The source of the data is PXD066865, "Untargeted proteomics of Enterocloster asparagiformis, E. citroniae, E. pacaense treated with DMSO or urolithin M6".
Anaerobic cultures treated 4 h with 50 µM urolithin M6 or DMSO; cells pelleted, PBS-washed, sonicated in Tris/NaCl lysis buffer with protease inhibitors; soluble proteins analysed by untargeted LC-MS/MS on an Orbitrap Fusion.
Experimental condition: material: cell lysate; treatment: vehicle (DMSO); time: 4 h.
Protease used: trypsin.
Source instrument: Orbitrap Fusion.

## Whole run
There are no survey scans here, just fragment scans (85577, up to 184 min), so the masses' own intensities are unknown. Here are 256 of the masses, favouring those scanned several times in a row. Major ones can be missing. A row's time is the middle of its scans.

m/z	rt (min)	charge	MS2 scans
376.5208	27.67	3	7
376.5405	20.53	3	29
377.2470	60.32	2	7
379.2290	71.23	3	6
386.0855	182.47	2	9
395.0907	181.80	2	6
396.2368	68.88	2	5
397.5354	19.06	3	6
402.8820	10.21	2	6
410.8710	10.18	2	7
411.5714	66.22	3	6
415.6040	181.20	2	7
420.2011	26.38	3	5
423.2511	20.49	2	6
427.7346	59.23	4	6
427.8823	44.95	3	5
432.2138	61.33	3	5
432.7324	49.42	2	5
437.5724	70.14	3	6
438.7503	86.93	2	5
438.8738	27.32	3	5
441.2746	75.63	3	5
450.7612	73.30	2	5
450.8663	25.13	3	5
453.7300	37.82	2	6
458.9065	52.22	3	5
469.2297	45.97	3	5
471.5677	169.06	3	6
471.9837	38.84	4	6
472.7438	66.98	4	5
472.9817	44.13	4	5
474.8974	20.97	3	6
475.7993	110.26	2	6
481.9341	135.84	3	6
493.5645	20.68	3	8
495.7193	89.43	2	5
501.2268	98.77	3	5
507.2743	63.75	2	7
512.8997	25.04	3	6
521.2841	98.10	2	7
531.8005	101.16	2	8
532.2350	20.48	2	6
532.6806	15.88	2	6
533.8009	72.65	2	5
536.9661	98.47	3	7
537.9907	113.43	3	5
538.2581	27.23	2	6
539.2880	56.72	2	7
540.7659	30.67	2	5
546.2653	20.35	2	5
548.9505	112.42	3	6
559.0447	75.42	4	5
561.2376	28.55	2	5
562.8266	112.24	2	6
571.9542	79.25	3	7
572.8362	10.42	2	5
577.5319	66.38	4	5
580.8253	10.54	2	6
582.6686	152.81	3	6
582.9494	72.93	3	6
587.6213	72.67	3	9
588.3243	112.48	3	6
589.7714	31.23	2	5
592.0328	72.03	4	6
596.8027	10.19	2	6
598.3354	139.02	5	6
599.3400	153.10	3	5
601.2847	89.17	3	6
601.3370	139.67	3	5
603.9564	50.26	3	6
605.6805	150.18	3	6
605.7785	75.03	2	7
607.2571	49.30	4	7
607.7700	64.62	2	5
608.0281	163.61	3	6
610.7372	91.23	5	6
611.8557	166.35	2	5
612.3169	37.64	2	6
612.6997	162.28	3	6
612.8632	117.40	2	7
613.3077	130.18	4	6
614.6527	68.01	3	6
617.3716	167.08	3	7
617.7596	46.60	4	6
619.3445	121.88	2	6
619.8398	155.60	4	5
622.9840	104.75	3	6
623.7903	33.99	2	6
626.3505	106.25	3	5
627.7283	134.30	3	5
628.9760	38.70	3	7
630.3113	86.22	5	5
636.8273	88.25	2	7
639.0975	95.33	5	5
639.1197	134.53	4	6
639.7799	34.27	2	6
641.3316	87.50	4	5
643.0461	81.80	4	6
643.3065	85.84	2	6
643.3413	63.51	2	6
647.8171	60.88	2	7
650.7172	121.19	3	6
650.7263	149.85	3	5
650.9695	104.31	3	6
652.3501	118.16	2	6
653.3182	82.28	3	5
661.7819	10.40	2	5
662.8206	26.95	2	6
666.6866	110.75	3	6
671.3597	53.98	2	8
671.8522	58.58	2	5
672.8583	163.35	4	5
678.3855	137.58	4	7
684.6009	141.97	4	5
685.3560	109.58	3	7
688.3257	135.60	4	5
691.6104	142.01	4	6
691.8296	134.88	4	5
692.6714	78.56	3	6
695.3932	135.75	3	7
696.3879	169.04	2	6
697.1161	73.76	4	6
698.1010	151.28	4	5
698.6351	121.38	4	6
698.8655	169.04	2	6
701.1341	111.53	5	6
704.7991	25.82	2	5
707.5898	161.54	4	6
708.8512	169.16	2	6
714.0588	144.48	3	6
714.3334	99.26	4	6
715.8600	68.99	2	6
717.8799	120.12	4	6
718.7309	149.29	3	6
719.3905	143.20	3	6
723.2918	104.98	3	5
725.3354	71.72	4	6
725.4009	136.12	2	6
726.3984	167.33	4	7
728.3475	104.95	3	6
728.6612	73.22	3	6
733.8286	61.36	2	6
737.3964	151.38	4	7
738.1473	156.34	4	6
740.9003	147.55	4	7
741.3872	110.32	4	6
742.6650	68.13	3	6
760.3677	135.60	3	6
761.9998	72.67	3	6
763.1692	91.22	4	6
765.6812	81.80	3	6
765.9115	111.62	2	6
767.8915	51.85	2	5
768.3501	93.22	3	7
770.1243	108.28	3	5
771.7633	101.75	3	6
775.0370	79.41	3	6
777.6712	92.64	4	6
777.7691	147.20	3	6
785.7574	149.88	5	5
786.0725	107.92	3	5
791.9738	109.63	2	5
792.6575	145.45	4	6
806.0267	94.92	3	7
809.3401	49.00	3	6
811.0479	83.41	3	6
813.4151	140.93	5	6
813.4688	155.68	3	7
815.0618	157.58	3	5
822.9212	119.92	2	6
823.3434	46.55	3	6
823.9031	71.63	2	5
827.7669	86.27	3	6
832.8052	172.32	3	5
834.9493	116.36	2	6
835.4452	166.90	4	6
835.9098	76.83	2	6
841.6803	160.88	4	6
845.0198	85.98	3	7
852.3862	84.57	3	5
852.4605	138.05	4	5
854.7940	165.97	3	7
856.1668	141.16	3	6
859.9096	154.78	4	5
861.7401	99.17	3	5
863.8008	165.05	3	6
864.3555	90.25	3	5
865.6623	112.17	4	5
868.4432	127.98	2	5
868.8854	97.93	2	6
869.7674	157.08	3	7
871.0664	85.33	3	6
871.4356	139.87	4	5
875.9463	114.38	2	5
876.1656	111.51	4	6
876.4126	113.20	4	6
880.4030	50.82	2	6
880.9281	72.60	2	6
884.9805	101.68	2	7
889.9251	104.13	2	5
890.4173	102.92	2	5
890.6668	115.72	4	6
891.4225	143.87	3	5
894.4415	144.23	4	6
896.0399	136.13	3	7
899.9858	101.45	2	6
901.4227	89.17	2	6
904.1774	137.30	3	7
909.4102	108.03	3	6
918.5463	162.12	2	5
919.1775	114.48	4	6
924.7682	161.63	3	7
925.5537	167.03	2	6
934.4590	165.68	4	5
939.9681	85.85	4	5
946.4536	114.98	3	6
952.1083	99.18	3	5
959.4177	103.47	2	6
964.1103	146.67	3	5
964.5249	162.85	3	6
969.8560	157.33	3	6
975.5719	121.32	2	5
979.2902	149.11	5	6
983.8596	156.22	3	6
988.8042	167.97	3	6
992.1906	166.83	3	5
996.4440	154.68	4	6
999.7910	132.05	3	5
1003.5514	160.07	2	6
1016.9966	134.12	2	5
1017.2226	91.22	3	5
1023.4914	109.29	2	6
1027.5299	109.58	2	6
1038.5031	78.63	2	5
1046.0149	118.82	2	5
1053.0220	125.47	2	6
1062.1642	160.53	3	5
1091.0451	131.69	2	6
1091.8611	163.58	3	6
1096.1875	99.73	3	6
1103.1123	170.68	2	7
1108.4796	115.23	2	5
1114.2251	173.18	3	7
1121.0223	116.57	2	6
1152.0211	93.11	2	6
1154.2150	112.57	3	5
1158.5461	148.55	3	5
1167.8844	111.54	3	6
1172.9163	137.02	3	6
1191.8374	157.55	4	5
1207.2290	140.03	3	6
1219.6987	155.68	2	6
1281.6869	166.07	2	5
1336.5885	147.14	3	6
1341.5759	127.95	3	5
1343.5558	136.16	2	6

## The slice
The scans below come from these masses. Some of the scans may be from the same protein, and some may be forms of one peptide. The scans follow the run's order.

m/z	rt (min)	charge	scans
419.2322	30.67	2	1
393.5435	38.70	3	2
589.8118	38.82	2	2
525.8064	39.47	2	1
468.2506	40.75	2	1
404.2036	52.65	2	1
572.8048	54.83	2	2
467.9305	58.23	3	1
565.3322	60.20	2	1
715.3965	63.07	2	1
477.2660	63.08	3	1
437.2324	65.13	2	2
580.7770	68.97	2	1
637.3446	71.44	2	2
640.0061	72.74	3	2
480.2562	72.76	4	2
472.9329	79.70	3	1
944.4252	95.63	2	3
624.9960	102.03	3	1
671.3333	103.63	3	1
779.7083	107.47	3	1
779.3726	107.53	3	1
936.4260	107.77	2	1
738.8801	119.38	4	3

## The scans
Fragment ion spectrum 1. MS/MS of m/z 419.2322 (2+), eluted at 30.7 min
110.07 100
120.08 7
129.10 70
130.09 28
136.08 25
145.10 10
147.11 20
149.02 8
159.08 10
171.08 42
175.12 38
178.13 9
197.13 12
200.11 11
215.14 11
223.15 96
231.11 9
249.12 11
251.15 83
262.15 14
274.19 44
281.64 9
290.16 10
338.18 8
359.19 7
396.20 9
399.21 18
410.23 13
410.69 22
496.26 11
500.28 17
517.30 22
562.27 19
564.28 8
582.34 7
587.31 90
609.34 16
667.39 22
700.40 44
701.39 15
Potential peptides:
* HLSPEVR (99%)
From: [FeFe] hydrogenase, group A (WMQ36_16915, A0ABV1D8E1, Enterocloster hominis)
Annotated peaks: 110.07 Imm-H | 223.15 a2 | 587.31 y5 | 251.15 b2 | 274.19 y2 | 700.40 y6 | 175.12 y1 | 500.28 y4 | 410.23 precursor-H2O++ | 338.18 b3 | 564.28 b5

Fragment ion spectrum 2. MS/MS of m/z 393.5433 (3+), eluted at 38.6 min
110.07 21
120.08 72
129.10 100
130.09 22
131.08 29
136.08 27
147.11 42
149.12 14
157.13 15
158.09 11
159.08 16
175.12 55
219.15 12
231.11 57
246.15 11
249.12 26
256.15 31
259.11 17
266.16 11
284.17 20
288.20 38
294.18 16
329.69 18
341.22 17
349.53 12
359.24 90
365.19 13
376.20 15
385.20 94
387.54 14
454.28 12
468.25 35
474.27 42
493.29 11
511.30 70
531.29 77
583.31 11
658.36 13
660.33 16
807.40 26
Potential peptides:
* DKKFEGDALR (98%)
From: [FeFe] hydrogenase, group A (WMQ36_16915, A0ABV1D8E1, Enterocloster hominis)
Annotated peaks: 359.24 y3 | 531.29 y5 | 120.08 Imm-F | 175.12 y1 | 474.27 y4 | 288.20 y2 | 468.25 y8++ | 807.40 y7 | 660.33 y6 | 387.54 precursor-H2O+++ | 158.09 y1-NH3

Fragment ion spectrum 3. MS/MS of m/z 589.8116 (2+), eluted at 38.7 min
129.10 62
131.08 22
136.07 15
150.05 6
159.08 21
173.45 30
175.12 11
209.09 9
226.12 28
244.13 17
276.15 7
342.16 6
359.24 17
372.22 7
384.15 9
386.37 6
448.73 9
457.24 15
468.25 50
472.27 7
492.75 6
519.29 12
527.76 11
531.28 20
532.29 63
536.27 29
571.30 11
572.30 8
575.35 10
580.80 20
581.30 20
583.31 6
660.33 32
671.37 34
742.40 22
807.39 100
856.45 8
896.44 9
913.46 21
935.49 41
The same neutral mass as scan 2, in a different charge state and at about the same time. Recurring here: that scan's y1, y3, y5, y6, y7 and y8++.
Potential peptides:
* DKKFEGDALR (99%)
From: [FeFe] hydrogenase, group A (WMQ36_16915, A0ABV1D8E1, Enterocloster hominis)
Annotated peaks: 807.39 y7 | 532.29 y9++ | 468.25 y8++ | 935.49 y8 | 660.33 y6 | 226.12 b2-H2O | 580.80 precursor-H2O++ | 581.30 precursor-NH3++ | 531.28 y5 | 359.24 y3 | 244.13 b2 | 457.24 y4-NH3 | 519.29 b4 | 175.12 y1 | 372.22 b3

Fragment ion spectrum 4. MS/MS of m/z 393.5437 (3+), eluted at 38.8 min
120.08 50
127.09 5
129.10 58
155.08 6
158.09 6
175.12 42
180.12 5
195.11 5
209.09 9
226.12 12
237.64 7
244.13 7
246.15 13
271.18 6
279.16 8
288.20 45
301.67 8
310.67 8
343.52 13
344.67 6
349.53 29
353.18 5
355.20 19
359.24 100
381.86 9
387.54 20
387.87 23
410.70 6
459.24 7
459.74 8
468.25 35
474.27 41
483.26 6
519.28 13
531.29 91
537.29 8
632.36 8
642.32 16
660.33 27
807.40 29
Same neutral mass as scan 3, in a different charge state and at about the same time. Shared peaks include scan 3's b2, y1, y3, y5, y6, y7 and y8++.
Potential peptides:
* DKKFEGDALR (98%)
From: [FeFe] hydrogenase, group A (WMQ36_16915, A0ABV1D8E1, Enterocloster hominis)
Annotated peaks: 359.24 y3 | 531.29 y5 | 120.08 Imm-F | 288.20 y2 | 175.12 y1 | 474.27 y4 | 468.25 y8++ | 807.40 y7 | 660.33 y6 | 387.87 precursor-NH3+++ | 387.54 precursor-H2O+++ | 355.20 b3-NH3 | 642.32 y6-H2O | 226.12 b2-H2O | 459.74 y8-NH3++ | 244.13 b2 | 237.64 y4++ | 459.24 y8-H2O++ | 158.09 y1-NH3 | 271.18 y2-NH3 | 344.67 b6-NH3++ | 410.70 b7++ | 180.12 y3++ | 353.18 b6++

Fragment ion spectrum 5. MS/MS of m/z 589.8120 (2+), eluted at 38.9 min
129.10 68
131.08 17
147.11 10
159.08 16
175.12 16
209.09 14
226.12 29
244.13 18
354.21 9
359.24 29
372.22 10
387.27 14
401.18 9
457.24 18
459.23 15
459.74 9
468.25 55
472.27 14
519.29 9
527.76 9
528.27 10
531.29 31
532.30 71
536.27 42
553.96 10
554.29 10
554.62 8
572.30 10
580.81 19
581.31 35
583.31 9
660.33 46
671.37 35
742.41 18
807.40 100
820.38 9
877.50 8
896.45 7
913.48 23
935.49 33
Same neutral mass as scan 4, in a different charge state and at about the same time. Shared peaks include scan 4's b2, y1, y3, y5, y6, y7 and y8++.
Potential peptides:
* DKKFEGDALR (99%)
From: [FeFe] hydrogenase, group A (WMQ36_16915, A0ABV1D8E1, Enterocloster hominis)
Annotated peaks: 807.40 y7 | 532.30 y9++ | 468.25 y8++ | 660.33 y6 | 581.31 precursor-NH3++ | 935.49 y8 | 531.29 y5 | 359.24 y3 | 226.12 b2-H2O | 580.81 precursor-H2O++ | 244.13 b2 | 457.24 y4-NH3 | 175.12 y1 | 372.22 b3 | 519.29 b4 | 820.38 b7 | 459.74 y8-NH3++ | 354.21 b3-H2O

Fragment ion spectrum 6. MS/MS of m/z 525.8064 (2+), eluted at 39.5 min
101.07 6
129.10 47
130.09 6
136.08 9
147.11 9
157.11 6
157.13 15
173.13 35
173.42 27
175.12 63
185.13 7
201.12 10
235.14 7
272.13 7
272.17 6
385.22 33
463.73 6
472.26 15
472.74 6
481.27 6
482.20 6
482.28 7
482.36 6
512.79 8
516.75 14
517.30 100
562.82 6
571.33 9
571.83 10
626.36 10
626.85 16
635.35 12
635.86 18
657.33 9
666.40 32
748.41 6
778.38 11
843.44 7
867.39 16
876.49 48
Potential peptides:
* RIDSLYKR (25%)
* none of these (75%)
From: [FeFe] hydrogenase, group A (WMQ36_16915, A0ABV1D8E1, Enterocloster hominis), if the peptide is right
Annotated peaks: 517.30 precursor-NH3++ | 175.12 y1 | 876.49 b7 | 173.13 internal-SL-CO | 385.22 b3 | 666.40 y5 | 472.26 b4 | 201.12 internal-SL | 136.08 Imm-Y | 748.41 b6 | 157.11 y1-H2O

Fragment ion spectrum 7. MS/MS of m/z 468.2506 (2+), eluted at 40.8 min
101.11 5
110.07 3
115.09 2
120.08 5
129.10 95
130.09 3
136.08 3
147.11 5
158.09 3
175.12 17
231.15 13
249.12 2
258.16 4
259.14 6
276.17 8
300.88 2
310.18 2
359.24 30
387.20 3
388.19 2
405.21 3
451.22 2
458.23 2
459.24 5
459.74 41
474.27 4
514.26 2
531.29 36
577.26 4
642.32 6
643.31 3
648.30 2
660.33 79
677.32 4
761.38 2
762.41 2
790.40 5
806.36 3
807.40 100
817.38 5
Against scan 2, this peptide measures about 243.12 Da lighter. Shared peaks include that scan's y1, y3, y4, y5, y6 and y7.
Potential peptides:
* KFEGDALR (99%)
From: [FeFe] hydrogenase, group A (WMQ36_16915, A0ABV1D8E1, Enterocloster hominis)
Annotated peaks: 807.40 y7 | 660.33 y6 | 459.74 precursor-NH3++ | 531.29 y5 | 359.24 y3 | 175.12 y1 | 276.17 b2 | 259.14 b2-NH3 | 642.32 y6-H2O | 101.11 a1 | 120.08 Imm-F | 459.24 precursor-H2O++ | 258.16 b2-H2O | 577.26 b5 | 474.27 y4 | 405.21 b3 | 387.20 b3-H2O | 158.09 y1-NH3 | 761.38 b7 | 514.26 y5-NH3 | 388.19 b3-NH3 | 648.30 b6

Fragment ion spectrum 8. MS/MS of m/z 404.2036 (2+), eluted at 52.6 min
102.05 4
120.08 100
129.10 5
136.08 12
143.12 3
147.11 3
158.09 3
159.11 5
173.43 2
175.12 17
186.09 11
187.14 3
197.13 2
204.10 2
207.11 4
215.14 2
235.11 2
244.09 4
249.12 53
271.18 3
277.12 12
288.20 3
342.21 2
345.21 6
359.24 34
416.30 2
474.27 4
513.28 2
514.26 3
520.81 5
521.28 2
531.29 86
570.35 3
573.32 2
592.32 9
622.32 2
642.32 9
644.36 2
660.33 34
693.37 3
Relative to scan 7, this peptide measures about 128.09 Da lighter. The peaks in common include that scan's y1, y3, y4, y5 and y6. Moved by the same mass: scan 7's b3 to 277.12 (b2 here).
Potential peptides:
* FEGDALR (99%)
From: [FeFe] hydrogenase, group A (WMQ36_16915, A0ABV1D8E1, Enterocloster hominis)
Annotated peaks: 120.08 Imm-F | 531.29 y5 | 249.12 a2 | 660.33 y6 | 359.24 y3 | 175.12 y1 | 277.12 b2 | 642.32 y6-H2O | 102.05 Imm-E | 474.27 y4 | 244.09 internal-GDA | 288.20 y2 | 158.09 y1-NH3 | 271.18 y2-NH3 | 514.26 y5-NH3 | 513.28 y5-H2O | 342.21 y3-NH3

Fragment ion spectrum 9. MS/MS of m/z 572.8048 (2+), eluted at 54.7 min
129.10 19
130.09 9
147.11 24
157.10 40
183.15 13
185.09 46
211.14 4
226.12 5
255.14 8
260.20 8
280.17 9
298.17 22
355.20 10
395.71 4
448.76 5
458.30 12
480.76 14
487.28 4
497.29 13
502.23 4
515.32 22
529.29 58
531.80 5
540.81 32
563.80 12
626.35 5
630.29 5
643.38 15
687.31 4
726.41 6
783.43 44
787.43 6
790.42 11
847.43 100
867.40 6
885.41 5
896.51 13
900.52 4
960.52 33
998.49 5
Potential peptides:
* SPIGM(ox)QGPTIK (99%)
From: [FeFe] hydrogenase, group A (WMQ36_16915, A0ABV1D8E1, Enterocloster hominis)
Annotated peaks: 847.43 y8 | 529.29 y10++ | 185.09 b2 | 783.43 y8-CH4SO | 157.10 a2 | 960.52 y9 | 540.81 precursor-CH4SO++ | 147.11 y1 | 515.32 y5 | 298.17 b3 | 129.10 y1-H2O | 643.38 y6 | 480.76 y9++ | 497.29 y10-CH4SO++ | 896.51 y9-CH4SO | 183.15 internal-PI-CO | 563.80 precursor-H2O++ | 458.30 y4 | 790.42 y7 | 355.20 b4 | 130.09 y1-NH3 | 280.17 b3-H2O | 260.20 y2 | 726.41 y7-CH4SO | 867.40 b9-H2O | 626.35 y6-NH3 | 448.76 y9-CH4SO++ | 885.41 b9 | 998.49 b10 | 630.29 b6 | 687.31 b7 | 502.23 b5 | 211.14 internal-PI | 395.71 y7++

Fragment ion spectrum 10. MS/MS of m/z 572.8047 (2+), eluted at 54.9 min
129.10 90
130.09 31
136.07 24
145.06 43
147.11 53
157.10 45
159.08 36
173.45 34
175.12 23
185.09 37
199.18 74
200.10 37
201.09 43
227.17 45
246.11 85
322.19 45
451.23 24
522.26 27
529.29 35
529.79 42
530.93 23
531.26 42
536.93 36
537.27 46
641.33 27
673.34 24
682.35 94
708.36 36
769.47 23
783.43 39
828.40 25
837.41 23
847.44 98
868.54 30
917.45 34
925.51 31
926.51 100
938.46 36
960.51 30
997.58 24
Same precursor as scan 9 and at about the same time. Shared peaks include that scan's b2, y1, y8, y9 and y10++.
Potential peptides:
* SPIGM(ox)QGPTIK (99%)
From: [FeFe] hydrogenase, group A (WMQ36_16915, A0ABV1D8E1, Enterocloster hominis)
Annotated peaks: 847.44 y8 | 129.10 y1-H2O | 147.11 y1 | 322.19 y6++ | 157.10 a2 | 529.79 y10++ iso1 | 783.43 y8-CH4SO | 185.09 b2 | 529.29 y10++ | 130.09 y1-NH3 | 960.51 y9

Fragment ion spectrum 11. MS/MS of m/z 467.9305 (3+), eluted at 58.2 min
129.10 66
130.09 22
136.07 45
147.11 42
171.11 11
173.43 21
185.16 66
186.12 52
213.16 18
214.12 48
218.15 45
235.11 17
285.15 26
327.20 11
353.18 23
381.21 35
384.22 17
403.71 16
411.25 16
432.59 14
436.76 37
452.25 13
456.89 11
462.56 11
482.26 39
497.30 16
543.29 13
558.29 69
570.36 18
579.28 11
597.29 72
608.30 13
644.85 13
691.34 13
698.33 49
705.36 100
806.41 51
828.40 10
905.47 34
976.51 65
Potential peptides:
* IVNVAVTPC[+58.0055]TAKK (90%)
From: [FeFe] hydrogenase, group A (WMQ36_16915, A0ABV1D8E1, Enterocloster hominis)
Annotated peaks: 705.36 y6 | 129.10 y1-H2O | 185.16 a2 | 976.51 y9 | 806.41 y7 | 147.11 y1 | 905.47 y8 | 285.15 internal-NVA | 353.18 y6++ | 130.09 y1-NH3 | 213.16 b2 | 384.22 internal-VNVA | 403.71 y7++ | 497.30 b5 | 644.85 y12++ | 608.30 y5 | 327.20 b3
Another precursor seems to contribute: KQSVDFTDTYAK (3+), giving 218.15 y2 | 381.21 y3 | 482.26 y4 | 558.29 b5 | 597.29 y5 | 698.33 y6

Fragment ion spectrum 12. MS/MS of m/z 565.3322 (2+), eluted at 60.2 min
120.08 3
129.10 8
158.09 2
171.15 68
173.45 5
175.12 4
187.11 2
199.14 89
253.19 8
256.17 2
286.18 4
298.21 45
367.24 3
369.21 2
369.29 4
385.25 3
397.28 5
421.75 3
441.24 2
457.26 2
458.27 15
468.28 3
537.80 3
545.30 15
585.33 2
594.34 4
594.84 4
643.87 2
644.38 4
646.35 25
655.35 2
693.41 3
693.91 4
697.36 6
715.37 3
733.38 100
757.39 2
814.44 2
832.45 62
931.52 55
Potential peptides:
* VVVVSTSPSVR (99%)
From: [FeFe] hydrogenase, group A (WMQ36_16915, A0ABV1D8E1, Enterocloster hominis)
Annotated peaks: 733.38 y7 | 199.14 b2 | 171.15 a2 | 832.45 y8 | 931.52 y9 | 298.21 b3 | 646.35 y6 | 545.30 y5 | 458.27 y4 | 397.28 b4 | 369.29 a4 | 286.18 internal-VVS | 175.12 y1 | 715.37 y7-H2O | 385.25 internal-VVVS | 457.26 y9-H2O++ | 158.09 y1-NH3 | 814.44 y8-H2O | 187.11 internal-VS | 441.24 y4-NH3

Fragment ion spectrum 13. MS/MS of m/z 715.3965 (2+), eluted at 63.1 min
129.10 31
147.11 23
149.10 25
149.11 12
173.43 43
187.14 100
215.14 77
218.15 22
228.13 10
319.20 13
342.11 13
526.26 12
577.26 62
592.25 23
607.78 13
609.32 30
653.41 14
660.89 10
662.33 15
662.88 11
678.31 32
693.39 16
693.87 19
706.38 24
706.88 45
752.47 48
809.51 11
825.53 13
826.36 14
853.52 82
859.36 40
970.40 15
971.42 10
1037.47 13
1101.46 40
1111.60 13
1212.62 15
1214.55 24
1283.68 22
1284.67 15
Potential peptides:
* RIVNVAVTPC[+58.0055]TAK (90%)
From: [FeFe] hydrogenase, group A (WMQ36_16915, A0ABV1D8E1, Enterocloster hominis)
Annotated peaks: 853.52 b8 | 577.26 y5 | 752.47 b7 | 706.88 precursor-NH3++ | 678.31 y6 | 129.10 y1-H2O | 706.38 precursor-H2O++ | 147.11 y1 | 218.15 y2 | 1283.68 b12 | 653.41 b6 | 1111.60 b10 | 319.20 y3 | 825.53 a8

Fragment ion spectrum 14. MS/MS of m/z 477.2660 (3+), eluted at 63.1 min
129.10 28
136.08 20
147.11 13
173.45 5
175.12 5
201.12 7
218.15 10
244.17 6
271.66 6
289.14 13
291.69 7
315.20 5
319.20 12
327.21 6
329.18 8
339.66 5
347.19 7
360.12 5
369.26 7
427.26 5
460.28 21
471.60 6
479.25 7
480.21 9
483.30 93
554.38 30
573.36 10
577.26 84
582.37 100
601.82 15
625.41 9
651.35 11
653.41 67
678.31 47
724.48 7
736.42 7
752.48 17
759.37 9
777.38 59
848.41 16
Same neutral mass as scan 13, at another charge and at about the same time. The peaks in common include that scan's b6, b7, y1, y2, y3, y5 and y6.
Potential peptides:
* RIVNVAVTPC[+58.0055]TAK (90%)
From: [FeFe] hydrogenase, group A (WMQ36_16915, A0ABV1D8E1, Enterocloster hominis)
Annotated peaks: 582.37 b5 | 483.30 b4 | 577.26 y5 | 653.41 b6 | 777.38 y7 | 678.31 y6 | 554.38 a5 | 129.10 y1-H2O | 752.48 b7 | 848.41 y8 | 147.11 y1 | 289.14 y5++ | 319.20 y3 | 218.15 y2 | 480.21 y4 | 759.37 y7-H2O | 625.41 a6 | 369.26 b3 | 291.69 b5++ | 724.48 a7 | 201.12 y2-NH3 | 327.21 b6++ | 427.26 b8++ | 339.66 y6++ | 360.12 internal-TPC[+58.0055]
Another precursor seems to contribute: ESYIIEAK (2+), giving 347.19 y3 | 460.28 y4 | 573.36 y5 | 736.42 y6

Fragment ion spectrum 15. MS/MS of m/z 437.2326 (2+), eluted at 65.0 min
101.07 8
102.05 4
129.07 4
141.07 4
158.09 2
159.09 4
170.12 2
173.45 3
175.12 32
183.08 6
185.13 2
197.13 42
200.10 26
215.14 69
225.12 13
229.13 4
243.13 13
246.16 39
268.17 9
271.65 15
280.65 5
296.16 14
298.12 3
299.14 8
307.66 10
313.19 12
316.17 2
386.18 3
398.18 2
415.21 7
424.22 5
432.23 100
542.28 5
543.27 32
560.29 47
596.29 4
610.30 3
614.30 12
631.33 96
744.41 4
Potential peptides:
* ELAQWAR (99%)
From: [FeFe] hydrogenase, group A (WMQ36_16915, A0ABV1D8E1, Enterocloster hominis)
Annotated peaks: 432.23 y3 | 631.33 y5 | 215.14 a2 | 560.29 y4 | 246.16 y2 | 543.27 y4-NH3 | 175.12 y1 | 200.10 internal-AQ | 296.16 b3-H2O | 225.12 b2-H2O | 243.13 b2 | 614.30 y5-NH3 | 313.19 internal-LAQ | 307.66 y5-NH3++ | 101.07 Imm-Q | 415.21 y3-NH3 | 280.65 y4++ | 424.22 b4-H2O | 542.28 y4-H2O | 102.05 a1 | 229.13 y2-NH3 | 159.09 Imm-W | 744.41 y6 | 386.18 internal-AQW | 610.30 b5-H2O | 185.13 internal-LA | 316.17 y5++ | 158.09 y1-NH3

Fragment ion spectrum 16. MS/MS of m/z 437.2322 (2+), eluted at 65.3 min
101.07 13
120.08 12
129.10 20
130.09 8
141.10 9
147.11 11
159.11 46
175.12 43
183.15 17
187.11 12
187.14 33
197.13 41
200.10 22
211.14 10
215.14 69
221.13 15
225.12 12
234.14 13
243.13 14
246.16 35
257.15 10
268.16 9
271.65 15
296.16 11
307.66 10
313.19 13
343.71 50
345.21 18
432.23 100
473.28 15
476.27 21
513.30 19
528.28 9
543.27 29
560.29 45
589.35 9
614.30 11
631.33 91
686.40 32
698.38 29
Same precursor as scan 15 and at about the same time. Recurring here: that scan's b2, y1, y2, y3, y4 and y5.
Potential peptides:
* ELAQWAR (99%)
From: [FeFe] hydrogenase, group A (WMQ36_16915, A0ABV1D8E1, Enterocloster hominis)
Annotated peaks: 432.23 y3 | 631.33 y5 | 215.14 a2 | 560.29 y4 | 175.12 y1 | 246.16 y2 | 543.27 y4-NH3 | 200.10 internal-AQ | 243.13 b2 | 313.19 internal-LAQ | 101.07 Imm-Q | 225.12 b2-H2O | 614.30 y5-NH3 | 296.16 b3-H2O | 307.66 y5-NH3++

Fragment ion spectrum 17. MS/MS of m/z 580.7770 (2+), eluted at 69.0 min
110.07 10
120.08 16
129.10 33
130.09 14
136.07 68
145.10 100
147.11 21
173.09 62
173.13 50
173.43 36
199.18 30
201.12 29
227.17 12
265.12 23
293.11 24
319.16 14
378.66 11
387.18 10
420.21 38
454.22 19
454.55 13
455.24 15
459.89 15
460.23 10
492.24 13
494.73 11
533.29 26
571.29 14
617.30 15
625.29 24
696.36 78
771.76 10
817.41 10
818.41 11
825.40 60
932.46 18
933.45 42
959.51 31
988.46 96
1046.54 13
Potential peptides:
* TAYEYITGDK (99%)
From: [FeFe] hydrogenase, group A (WMQ36_16915, A0ABV1D8E1, Enterocloster hominis)
Annotated peaks: 145.10 a2 | 988.46 y8 | 696.36 y6 | 136.07 Imm-Y | 173.09 b2 | 825.40 y7 | 420.21 y4 | 129.10 y1-H2O | 533.29 y5 | 293.11 internal-YE | 265.12 internal-YE-CO | 147.11 y1 | 319.16 y3 | 130.09 y1-NH3 | 494.73 y8++

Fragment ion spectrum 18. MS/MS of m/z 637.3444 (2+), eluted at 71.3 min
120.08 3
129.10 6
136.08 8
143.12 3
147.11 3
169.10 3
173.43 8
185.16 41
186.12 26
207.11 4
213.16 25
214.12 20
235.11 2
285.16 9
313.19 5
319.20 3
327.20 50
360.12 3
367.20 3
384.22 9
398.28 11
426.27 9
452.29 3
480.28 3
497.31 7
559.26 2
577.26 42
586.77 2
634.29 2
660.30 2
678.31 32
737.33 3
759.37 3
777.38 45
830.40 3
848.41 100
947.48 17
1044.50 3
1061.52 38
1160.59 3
Relative to scan 11, the neutral mass is about 128.10 Da lighter. Shared peaks include that scan's b2, b3, b5 and y1. Moved by the same mass: scan 11's y6 to 577.26 (y5 here), y7 to 678.31 (y6 here), y8 to 777.38 (y7 here), y9 to 848.41 (y8 here).
Potential peptides:
* IVNVAVTPC[+58.0055]TAK (90%)
From: [FeFe] hydrogenase, group A (WMQ36_16915, A0ABV1D8E1, Enterocloster hominis)
Annotated peaks: 848.41 y8 | 327.20 b3 | 777.38 y7 | 577.26 y5 | 185.16 a2 | 1061.52 y10 | 678.31 y6 | 186.12 internal-VN-CO | 213.16 b2 | 214.12 internal-VN | 947.48 y9 | 398.28 a4 | 426.27 b4 | 285.16 internal-NVA | 384.22 internal-VNVA | 497.31 b5 | 129.10 y1-H2O | 313.19 internal-VNV | 319.20 y3 | 1044.50 y10-NH3 | 480.28 b5-NH3 | 360.12 internal-TPC[+58.0055] | 1160.59 y11 | 147.11 y1 | 759.37 y7-H2O | 660.30 y6-H2O

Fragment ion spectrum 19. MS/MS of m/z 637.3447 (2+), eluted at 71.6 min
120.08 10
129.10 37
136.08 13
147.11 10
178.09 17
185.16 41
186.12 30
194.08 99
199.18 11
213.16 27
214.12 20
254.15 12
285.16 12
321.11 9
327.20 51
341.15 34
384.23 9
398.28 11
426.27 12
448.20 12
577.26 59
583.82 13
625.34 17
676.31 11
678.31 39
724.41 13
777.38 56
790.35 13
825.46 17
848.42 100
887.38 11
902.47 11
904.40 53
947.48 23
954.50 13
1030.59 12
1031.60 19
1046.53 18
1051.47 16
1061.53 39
The same precursor as scan 18 and at about the same time. The peaks in common include scan 18's b4, y1, y5, y6, y7, y8, y9 and y10.
Potential peptides:
* IVNVAVTPC[+58.0055]TAK (90%)
From: [FeFe] hydrogenase, group A (WMQ36_16915, A0ABV1D8E1, Enterocloster hominis)
Annotated peaks: 848.42 y8 | 577.26 y5 | 777.38 y7 | 327.20 b3 | 185.16 a2 | 1061.53 y10 | 678.31 y6 | 129.10 y1-H2O | 186.12 internal-VN-CO | 213.16 b2 | 947.48 y9 | 214.12 internal-VN | 426.27 b4 | 285.16 internal-NVA | 398.28 a4 | 147.11 y1 | 384.23 internal-VNVA

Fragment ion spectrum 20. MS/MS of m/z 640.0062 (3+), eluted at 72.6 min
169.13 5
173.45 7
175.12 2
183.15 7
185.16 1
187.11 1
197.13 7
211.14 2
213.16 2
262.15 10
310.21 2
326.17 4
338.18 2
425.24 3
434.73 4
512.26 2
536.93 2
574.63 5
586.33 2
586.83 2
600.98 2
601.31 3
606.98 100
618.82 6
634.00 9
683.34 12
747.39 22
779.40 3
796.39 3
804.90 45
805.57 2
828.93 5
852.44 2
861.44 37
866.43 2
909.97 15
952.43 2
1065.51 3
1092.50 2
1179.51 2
Potential peptides:
* VPIDKENVSIFREESR (99%)
From: [FeFe] hydrogenase, group A (WMQ36_16915, A0ABV1D8E1, Enterocloster hominis)
Annotated peaks: 606.98 y15+++ | 804.90 y13++ | 861.44 y14++ | 747.39 y12++ | 909.97 y15++ | 683.34 y11++ | 262.15 y2 | 634.00 precursor-H2O+++ | 197.13 b2 | 183.15 internal-PI-CO | 618.82 y10++ | 574.63 y14+++ | 828.93 b14++ | 169.13 a2 | 326.17 internal-PID | 779.40 b7-NH3 | 796.39 y13-NH3++ | 425.24 b4 | 536.93 y13+++ | 512.26 y8++ | 211.14 internal-PI | 852.44 y14-H2O++ | 310.21 b3 | 175.12 y1 | 187.11 internal-VS

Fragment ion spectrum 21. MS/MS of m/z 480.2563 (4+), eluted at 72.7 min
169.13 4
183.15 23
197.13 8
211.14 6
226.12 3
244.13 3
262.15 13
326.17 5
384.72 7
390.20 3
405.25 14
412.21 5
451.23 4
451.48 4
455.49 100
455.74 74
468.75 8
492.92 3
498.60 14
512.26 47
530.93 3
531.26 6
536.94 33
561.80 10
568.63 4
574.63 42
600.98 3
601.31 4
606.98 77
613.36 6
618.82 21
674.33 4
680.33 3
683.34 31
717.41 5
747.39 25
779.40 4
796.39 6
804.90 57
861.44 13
Same neutral mass as scan 20, at another charge and at about the same time. The peaks in common include scan 20's y10++, y11++, y12++, y13++, y13+++, y14++, y14+++ and y15+++.
Potential peptides:
* VPIDKENVSIFREESR (99%)
From: [FeFe] hydrogenase, group A (WMQ36_16915, A0ABV1D8E1, Enterocloster hominis)
Annotated peaks: 455.49 y15++++ | 606.98 y15+++ | 455.74 y15++++ iso1 | 804.90 y13++ | 512.26 y8++ | 574.63 y14+++ | 536.94 y13+++ | 683.34 y11++ | 747.39 y12++ | 183.15 internal-PI-CO | 618.82 y10++ | 498.60 y12+++ | 861.44 y14++ | 262.15 y2 | 561.80 y9++ | 468.75 y7++ | 197.13 b2 | 796.39 y13-NH3++ | 211.14 internal-PI | 326.17 internal-PID | 412.21 y6++ | 169.13 a2 | 779.40 b7-NH3 | 674.33 y11-H2O++ | 226.12 y5+++ | 390.20 b7-NH3++ | 244.13 internal-DK

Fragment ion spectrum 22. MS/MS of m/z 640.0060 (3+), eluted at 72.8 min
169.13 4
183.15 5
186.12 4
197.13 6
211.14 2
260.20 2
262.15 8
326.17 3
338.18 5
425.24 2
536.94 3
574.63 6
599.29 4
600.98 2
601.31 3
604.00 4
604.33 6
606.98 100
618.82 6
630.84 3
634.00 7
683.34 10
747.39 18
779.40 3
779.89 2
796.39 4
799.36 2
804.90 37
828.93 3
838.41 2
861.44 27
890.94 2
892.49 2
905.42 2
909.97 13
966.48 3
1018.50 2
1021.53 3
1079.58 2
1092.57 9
The same neutral mass as scan 21, in a different charge state and at about the same time. The peaks in common include that scan's y10++, y11++, y12++, y13++, y13+++, y14++, y14+++ and y15+++.
Potential peptides:
* VPIDKENVSIFREESR (90%)
From: [FeFe] hydrogenase, group A (WMQ36_16915, A0ABV1D8E1, Enterocloster hominis)
Annotated peaks: 606.98 y15+++ | 804.90 y13++ | 861.44 y14++ | 747.39 y12++ | 909.97 y15++ | 683.34 y11++ | 262.15 y2 | 634.00 precursor-H2O+++ | 197.13 b2 | 618.82 y10++ | 574.63 y14+++ | 183.15 internal-PI-CO | 169.13 a2 | 796.39 y13-NH3++ | 536.94 y13+++ | 828.93 b14++ | 326.17 internal-PID | 779.40 b7-NH3 | 211.14 internal-PI | 425.24 b4

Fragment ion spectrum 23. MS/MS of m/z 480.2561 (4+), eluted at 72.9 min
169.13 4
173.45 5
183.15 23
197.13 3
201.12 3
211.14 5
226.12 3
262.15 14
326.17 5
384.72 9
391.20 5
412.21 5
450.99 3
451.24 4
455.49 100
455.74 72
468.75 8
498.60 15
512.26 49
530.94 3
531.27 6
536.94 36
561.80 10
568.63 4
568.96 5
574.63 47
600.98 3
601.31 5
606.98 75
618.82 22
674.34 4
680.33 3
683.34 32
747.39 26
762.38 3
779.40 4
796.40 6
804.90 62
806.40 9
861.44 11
Same precursor as scan 21 and at about the same time. The peaks in common include scan 21's y12++, y12+++, y13++, y13+++, y14++, y14+++, y15+++ and y15++++.
Potential peptides:
* VPIDKENVSIFREESR (99%)
From: [FeFe] hydrogenase, group A (WMQ36_16915, A0ABV1D8E1, Enterocloster hominis)
Annotated peaks: 455.49 y15++++ | 606.98 y15+++ | 455.74 y15++++ iso1 | 804.90 y13++ | 512.26 y8++ | 574.63 y14+++ | 536.94 y13+++ | 683.34 y11++ | 747.39 y12++ | 183.15 internal-PI-CO | 618.82 y10++ | 498.60 y12+++ | 262.15 y2 | 861.44 y14++ | 561.80 y9++ | 468.75 y7++ | 796.40 y13-NH3++ | 211.14 internal-PI | 326.17 internal-PID | 412.21 y6++ | 391.20 y3 | 674.34 y11-H2O++ | 169.13 a2 | 779.40 b7-NH3 | 226.12 y5+++ | 197.13 b2 | 201.12 internal-SI

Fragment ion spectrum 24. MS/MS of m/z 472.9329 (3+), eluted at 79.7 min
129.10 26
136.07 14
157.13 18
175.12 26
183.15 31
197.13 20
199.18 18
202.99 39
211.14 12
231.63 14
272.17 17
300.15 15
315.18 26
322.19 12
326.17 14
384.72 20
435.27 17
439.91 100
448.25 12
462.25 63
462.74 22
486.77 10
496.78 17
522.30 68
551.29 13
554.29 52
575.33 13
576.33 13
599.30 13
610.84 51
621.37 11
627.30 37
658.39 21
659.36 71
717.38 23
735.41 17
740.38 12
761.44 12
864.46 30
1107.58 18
Relative to scan 23, this peptide measures about 501.22 Da lighter. Recurring here: scan 23's b2. Moved by the same mass, divided by the ion's charge: that scan's y12++ to 496.78 (y8++ here), y13++ to 554.29 (y9++ here), y14++ to 610.84 (y10++ here), y15+++ to 439.91 (y11+++ here).
Potential peptides:
* VPIDKENVSIFR (99%)
From: [FeFe] hydrogenase, group A (WMQ36_16915, A0ABV1D8E1, Enterocloster hominis)
Annotated peaks: 439.91 y11+++ | 659.36 y11++ | 522.30 y4 | 554.29 y9++ | 610.84 y10++ | 183.15 internal-PI-CO | 864.46 y7 | 175.12 y1 | 197.13 b2 | 1107.58 y9 | 735.41 y6 | 435.27 y3 | 496.78 y8++ | 326.17 internal-PID | 322.19 y2 | 211.14 internal-PI | 448.25 b8++ | 621.37 y5

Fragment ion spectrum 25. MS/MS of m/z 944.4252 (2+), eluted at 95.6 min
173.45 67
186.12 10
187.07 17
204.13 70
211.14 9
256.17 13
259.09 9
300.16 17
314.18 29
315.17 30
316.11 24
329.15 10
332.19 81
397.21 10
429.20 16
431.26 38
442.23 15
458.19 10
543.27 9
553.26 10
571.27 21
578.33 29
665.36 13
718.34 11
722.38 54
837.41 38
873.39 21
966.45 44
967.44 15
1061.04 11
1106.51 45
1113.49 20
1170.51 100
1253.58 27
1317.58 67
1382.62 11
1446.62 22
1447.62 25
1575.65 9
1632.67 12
Potential peptides:
* AALGEEFGM(ox)EDGSFVQGK (99%)
From: [FeFe] hydrogenase, group A (WMQ36_16915, A0ABV1D8E1, Enterocloster hominis)
Annotated peaks: 1170.51 y11 | 332.19 y3 | 204.13 y2 | 1317.58 y12 | 722.38 y7 | 1106.51 y11-CH4SO | 966.45 y9 | 837.41 y8 | 431.26 y4 | 315.17 y3-NH3 | 578.33 y5 | 314.18 y3-H2O | 1253.58 y12-CH4SO | 1447.62 y13 iso1 | 316.11 internal-GEE | 1446.62 y13 | 571.27 b6 | 873.39 y16++ | 1113.49 y10 | 187.07 internal-GE | 300.16 internal-LGE | 429.20 internal-LGEE | 442.23 b5 | 665.36 y6 | 256.17 b3 | 1632.67 y15 | 718.34 b7 | 1382.62 y13-CH4SO | 553.26 b6-H2O | 186.12 y2-H2O | 1575.65 y14 | 259.09 internal-EE

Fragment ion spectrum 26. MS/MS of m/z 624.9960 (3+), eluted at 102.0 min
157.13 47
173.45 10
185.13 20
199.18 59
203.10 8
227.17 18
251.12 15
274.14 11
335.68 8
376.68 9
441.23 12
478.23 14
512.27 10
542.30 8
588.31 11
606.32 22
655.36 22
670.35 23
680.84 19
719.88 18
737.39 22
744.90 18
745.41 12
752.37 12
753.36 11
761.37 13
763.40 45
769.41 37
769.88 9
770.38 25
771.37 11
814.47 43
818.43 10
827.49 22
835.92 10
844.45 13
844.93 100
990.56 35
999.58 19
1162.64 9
Potential peptides:
* ALYSEFYGKPLSGLAEK (90%)
From: [FeFe] hydrogenase, group A (WMQ36_16915, A0ABV1D8E1, Enterocloster hominis)
Annotated peaks: 844.93 y15++ | 157.13 a2 | 763.40 y14++ | 814.47 y8 | 655.36 y12++ | 185.13 b2 | 999.58 y10 | 719.88 y13++ | 835.92 y15-H2O++ | 1162.64 y11

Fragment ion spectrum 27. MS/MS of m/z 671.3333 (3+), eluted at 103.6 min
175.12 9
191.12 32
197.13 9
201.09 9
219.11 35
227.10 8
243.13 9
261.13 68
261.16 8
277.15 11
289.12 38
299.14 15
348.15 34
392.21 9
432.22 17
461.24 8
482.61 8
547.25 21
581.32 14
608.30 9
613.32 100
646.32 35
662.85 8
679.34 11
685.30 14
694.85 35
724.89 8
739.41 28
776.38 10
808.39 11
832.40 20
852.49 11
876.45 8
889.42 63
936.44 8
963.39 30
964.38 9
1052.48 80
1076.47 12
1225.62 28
Potential peptides:
* FAEIYYPEM(ox)LPHISSAK (98%)
From: [FeFe] hydrogenase, group A (WMQ36_16915, A0ABV1D8E1, Enterocloster hominis)
Annotated peaks: 613.32 y11++ | 219.11 b2 | 694.85 y12++ | 348.15 b3 | 191.12 a2 | 739.41 y7 | 1225.62 y11 | 852.49 y8 | 776.38 y13++ | 392.21 y4 | 461.24 b4

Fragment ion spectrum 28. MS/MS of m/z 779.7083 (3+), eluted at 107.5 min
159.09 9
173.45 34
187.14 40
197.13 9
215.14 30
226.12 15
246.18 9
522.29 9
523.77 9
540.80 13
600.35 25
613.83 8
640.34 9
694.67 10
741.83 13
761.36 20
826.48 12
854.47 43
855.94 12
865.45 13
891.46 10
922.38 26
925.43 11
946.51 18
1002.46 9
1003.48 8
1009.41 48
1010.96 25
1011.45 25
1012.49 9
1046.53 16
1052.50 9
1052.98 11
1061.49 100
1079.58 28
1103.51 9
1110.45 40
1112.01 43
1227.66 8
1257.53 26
Potential peptides:
* ITTGDRPLPQFTSC[+58.0055]C[+58.0055]PAWVK via the M+1 peak (90%)
From: [FeFe] hydrogenase, group A (WMQ36_16915, A0ABV1D8E1, Enterocloster hominis)
Annotated peaks: 1061.49 y18++ | 1009.41 y8 | 854.47 b8 | 1112.01 y19++ | 1110.45 y9 | 187.14 a2 | 215.14 b2 | 1079.58 b10 | 922.38 y7 | 1257.53 y10 | 600.35 y5 | 1010.96 y17++ | 761.36 y6 | 226.12 internal-PQ | 741.83 y12++ | 826.48 a8 | 1052.98 y18-NH3++ | 159.09 Imm-W | 1103.51 y19-NH3++ | 246.18 y2 | 197.13 b2-H2O | 613.83 b11++

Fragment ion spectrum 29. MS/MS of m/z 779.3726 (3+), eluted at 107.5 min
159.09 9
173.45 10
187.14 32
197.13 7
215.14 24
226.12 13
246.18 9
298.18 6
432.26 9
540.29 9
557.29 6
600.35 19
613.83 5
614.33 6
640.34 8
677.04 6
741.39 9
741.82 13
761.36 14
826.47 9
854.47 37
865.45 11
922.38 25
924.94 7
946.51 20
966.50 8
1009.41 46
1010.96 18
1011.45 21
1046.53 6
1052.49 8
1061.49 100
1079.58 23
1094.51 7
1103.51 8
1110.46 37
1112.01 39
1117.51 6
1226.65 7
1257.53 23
Potential peptides:
* ITTGDRPLPQFTSC[+58.0055]C[+58.0055]PAWVK (90%)
From: [FeFe] hydrogenase, group A (WMQ36_16915, A0ABV1D8E1, Enterocloster hominis)
Annotated peaks: 1061.49 y18++ | 1009.41 y8 | 1112.01 y19++ | 1110.46 y9 | 854.47 b8 | 187.14 a2 | 922.38 y7 | 215.14 b2 | 1257.53 y10 | 1079.58 b10 | 600.35 y5 | 1010.96 y17++ | 761.36 y6 | 226.12 internal-PQ | 741.82 y12++ | 741.39 b7 | 826.47 a8 | 540.29 b10++ | 432.26 y3 | 246.18 y2 | 159.09 Imm-W | 1052.49 y18-H2O++ | 1103.51 y19-NH3++ | 1226.65 b11 | 197.13 b2-H2O | 924.94 y15++ | 298.18 b3-H2O | 613.83 b11++

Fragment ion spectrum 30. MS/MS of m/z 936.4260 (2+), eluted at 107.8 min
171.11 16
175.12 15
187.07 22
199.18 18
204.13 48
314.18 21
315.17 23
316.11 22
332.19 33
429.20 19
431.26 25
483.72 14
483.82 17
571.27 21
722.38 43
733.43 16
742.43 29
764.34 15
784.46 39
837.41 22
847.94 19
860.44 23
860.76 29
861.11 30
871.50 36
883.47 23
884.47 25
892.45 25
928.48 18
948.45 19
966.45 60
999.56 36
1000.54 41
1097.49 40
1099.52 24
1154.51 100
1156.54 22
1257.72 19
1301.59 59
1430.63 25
Relative to scan 25, this peptide measures about 16.00 Da lighter. The peaks in common include that scan's b6, y2, y3, y4, y7, y8 and y9. Shifted by that mass: that scan's y10 to 1097.49, y11 to 1154.51, y12 to 1301.59, y13 to 1430.63.
Potential peptides:
* AALGEEFGMEDGSFVQGK (99%)
From: [FeFe] hydrogenase, group A (WMQ36_16915, A0ABV1D8E1, Enterocloster hominis)
Annotated peaks: 1154.51 y11 | 966.45 y9 | 1301.59 y12 | 204.13 y2 | 722.38 y7 | 1097.49 y10 | 332.19 y3 | 431.26 y4 | 1430.63 y13 | 315.17 y3-NH3 | 187.07 internal-GE | 316.11 internal-GEE | 837.41 y8 | 314.18 y3-H2O | 571.27 b6 | 948.45 y9-H2O | 429.20 internal-LGEE | 171.11 internal-LG

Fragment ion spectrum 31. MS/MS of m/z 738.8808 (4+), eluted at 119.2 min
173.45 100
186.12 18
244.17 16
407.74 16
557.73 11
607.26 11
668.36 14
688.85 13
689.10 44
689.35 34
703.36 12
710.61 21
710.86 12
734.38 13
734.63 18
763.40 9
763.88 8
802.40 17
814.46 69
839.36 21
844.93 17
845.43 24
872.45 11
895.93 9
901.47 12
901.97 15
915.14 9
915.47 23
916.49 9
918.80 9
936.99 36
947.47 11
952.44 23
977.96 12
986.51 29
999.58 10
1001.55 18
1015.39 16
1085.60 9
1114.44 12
Compared with scan 26, this peptide measures about 1079.53 Da heavier. The peaks in common include that scan's y8, y10, y14++ and y15++.
Potential peptides:
* LSHENEEIKALYSEFYGKPLSGLAEK (90%)
From: [FeFe] hydrogenase, group A (WMQ36_16915, A0ABV1D8E1, Enterocloster hominis)
Annotated peaks: 814.46 y8 | 936.99 y17++ | 845.43 y15++ iso1 | 952.44 b8 | 839.36 b7 | 710.61 y25++++ | 734.63 precursor-H2O++++ iso1 | 844.93 y15++ | 407.74 y8++ | 901.97 y16++ iso1 | 688.85 y24++++ | 734.38 precursor-H2O++++ | 710.86 y25++++ iso1 | 901.47 y16++ | 872.45 y23+++ | 999.58 y10 | 763.40 y14++ | 895.93 b15++

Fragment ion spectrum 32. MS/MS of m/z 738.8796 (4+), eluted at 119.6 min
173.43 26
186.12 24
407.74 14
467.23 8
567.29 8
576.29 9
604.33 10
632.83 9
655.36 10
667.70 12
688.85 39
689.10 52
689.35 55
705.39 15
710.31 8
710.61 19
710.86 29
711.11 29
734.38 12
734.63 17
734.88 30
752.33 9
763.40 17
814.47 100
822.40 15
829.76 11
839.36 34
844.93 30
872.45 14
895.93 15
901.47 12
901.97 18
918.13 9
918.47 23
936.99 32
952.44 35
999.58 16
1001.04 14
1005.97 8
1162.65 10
The same precursor as scan 31 and at about the same time. Shared peaks include scan 31's y10, y14++, y15++, y16++, y17++, y23+++, y24++++ and y25++++.
Potential peptides:
* LSHENEEIKALYSEFYGKPLSGLAEK (99%)
From: [FeFe] hydrogenase, group A (WMQ36_16915, A0ABV1D8E1, Enterocloster hominis)
Annotated peaks: 814.47 y8 | 689.35 y24++++ iso2 | 689.10 y24++++ iso1 | 688.85 y24++++ | 952.44 b8 | 839.36 b7 | 936.99 y17++ | 844.93 y15++ | 734.88 precursor-NH3++++ iso1 | 711.11 y25++++ iso2 | 710.86 y25++++ iso1 | 186.12 internal-GK | 918.47 y24+++ iso1 | 710.61 y25++++ | 901.97 y16++ iso1 | 734.63 precursor-NH3++++ | 763.40 y14++ | 999.58 y10 | 822.40 b14++ | 705.39 y19+++ | 895.93 b15++ | 407.74 y8++ | 872.45 y23+++ | 1001.04 y18++ | 734.38 precursor-H2O++++ | 901.47 y16++ | 667.70 y18+++ | 655.36 y12++ | 604.33 y6 | 1162.65 y11 | 576.29 b10++ | 918.13 y24+++ | 632.83 b11++ | 710.31 b6 | 467.23 b4 | 1005.97 b17++

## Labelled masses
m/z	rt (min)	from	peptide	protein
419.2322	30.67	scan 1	HLSPEVR	[FeFe] hydrogenase, group A (A0ABV1D8E1)
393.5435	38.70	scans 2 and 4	DKKFEGDALR	[FeFe] hydrogenase, group A (A0ABV1D8E1)
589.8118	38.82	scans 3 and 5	DKKFEGDALR	[FeFe] hydrogenase, group A (A0ABV1D8E1)
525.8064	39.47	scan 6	RIDSLYKR (only a guess)	[FeFe] hydrogenase, group A (A0ABV1D8E1), if the peptide is right
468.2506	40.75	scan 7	KFEGDALR	[FeFe] hydrogenase, group A (A0ABV1D8E1)
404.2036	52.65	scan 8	FEGDALR	[FeFe] hydrogenase, group A (A0ABV1D8E1)
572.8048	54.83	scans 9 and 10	SPIGM(ox)QGPTIK	[FeFe] hydrogenase, group A (A0ABV1D8E1)
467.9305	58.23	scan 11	IVNVAVTPC[+58.0055]TAKK	[FeFe] hydrogenase, group A (A0ABV1D8E1)
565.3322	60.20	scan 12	VVVVSTSPSVR	[FeFe] hydrogenase, group A (A0ABV1D8E1)
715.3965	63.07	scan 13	RIVNVAVTPC[+58.0055]TAK	[FeFe] hydrogenase, group A (A0ABV1D8E1)
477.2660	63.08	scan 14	RIVNVAVTPC[+58.0055]TAK	[FeFe] hydrogenase, group A (A0ABV1D8E1)
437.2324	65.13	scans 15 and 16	ELAQWAR	[FeFe] hydrogenase, group A (A0ABV1D8E1)
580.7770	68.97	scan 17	TAYEYITGDK	[FeFe] hydrogenase, group A (A0ABV1D8E1)
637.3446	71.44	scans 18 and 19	IVNVAVTPC[+58.0055]TAK	[FeFe] hydrogenase, group A (A0ABV1D8E1)
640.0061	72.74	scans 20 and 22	VPIDKENVSIFREESR	[FeFe] hydrogenase, group A (A0ABV1D8E1)
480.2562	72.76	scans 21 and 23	VPIDKENVSIFREESR	[FeFe] hydrogenase, group A (A0ABV1D8E1)
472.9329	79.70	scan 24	VPIDKENVSIFR	[FeFe] hydrogenase, group A (A0ABV1D8E1)
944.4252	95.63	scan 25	AALGEEFGM(ox)EDGSFVQGK	[FeFe] hydrogenase, group A (A0ABV1D8E1)
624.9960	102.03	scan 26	ALYSEFYGKPLSGLAEK	[FeFe] hydrogenase, group A (A0ABV1D8E1)
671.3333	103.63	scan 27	FAEIYYPEM(ox)LPHISSAK	[FeFe] hydrogenase, group A (A0ABV1D8E1)
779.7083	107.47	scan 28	ITTGDRPLPQFTSC[+58.0055]C[+58.0055]PAWVK via the M+1 peak	[FeFe] hydrogenase, group A (A0ABV1D8E1)
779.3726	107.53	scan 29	ITTGDRPLPQFTSC[+58.0055]C[+58.0055]PAWVK	[FeFe] hydrogenase, group A (A0ABV1D8E1)
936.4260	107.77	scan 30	AALGEEFGMEDGSFVQGK	[FeFe] hydrogenase, group A (A0ABV1D8E1)
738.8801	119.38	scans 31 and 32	LSHENEEIKALYSEFYGKPLSGLAEK	[FeFe] hydrogenase, group A (A0ABV1D8E1)

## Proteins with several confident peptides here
- Scans 1, 2, 3, 4, 5, 7, 8, 9, 10, 11, 12, 13, 14, 15, 16, 17, 18, 19, 20, 21, 22, 23, 24, 25, 26, 27, 28, 29, 30, 31 and 32: 18 peptides of [FeFe] hydrogenase, group A (WMQ36_16915, A0ABV1D8E1, Enterocloster hominis). These scans cover residues 4-26, 92-120, 155-202, 215-228, 259-265, 306-315, 390-399 and 417-442 of its 461 residues. Scan 6 may belong here too.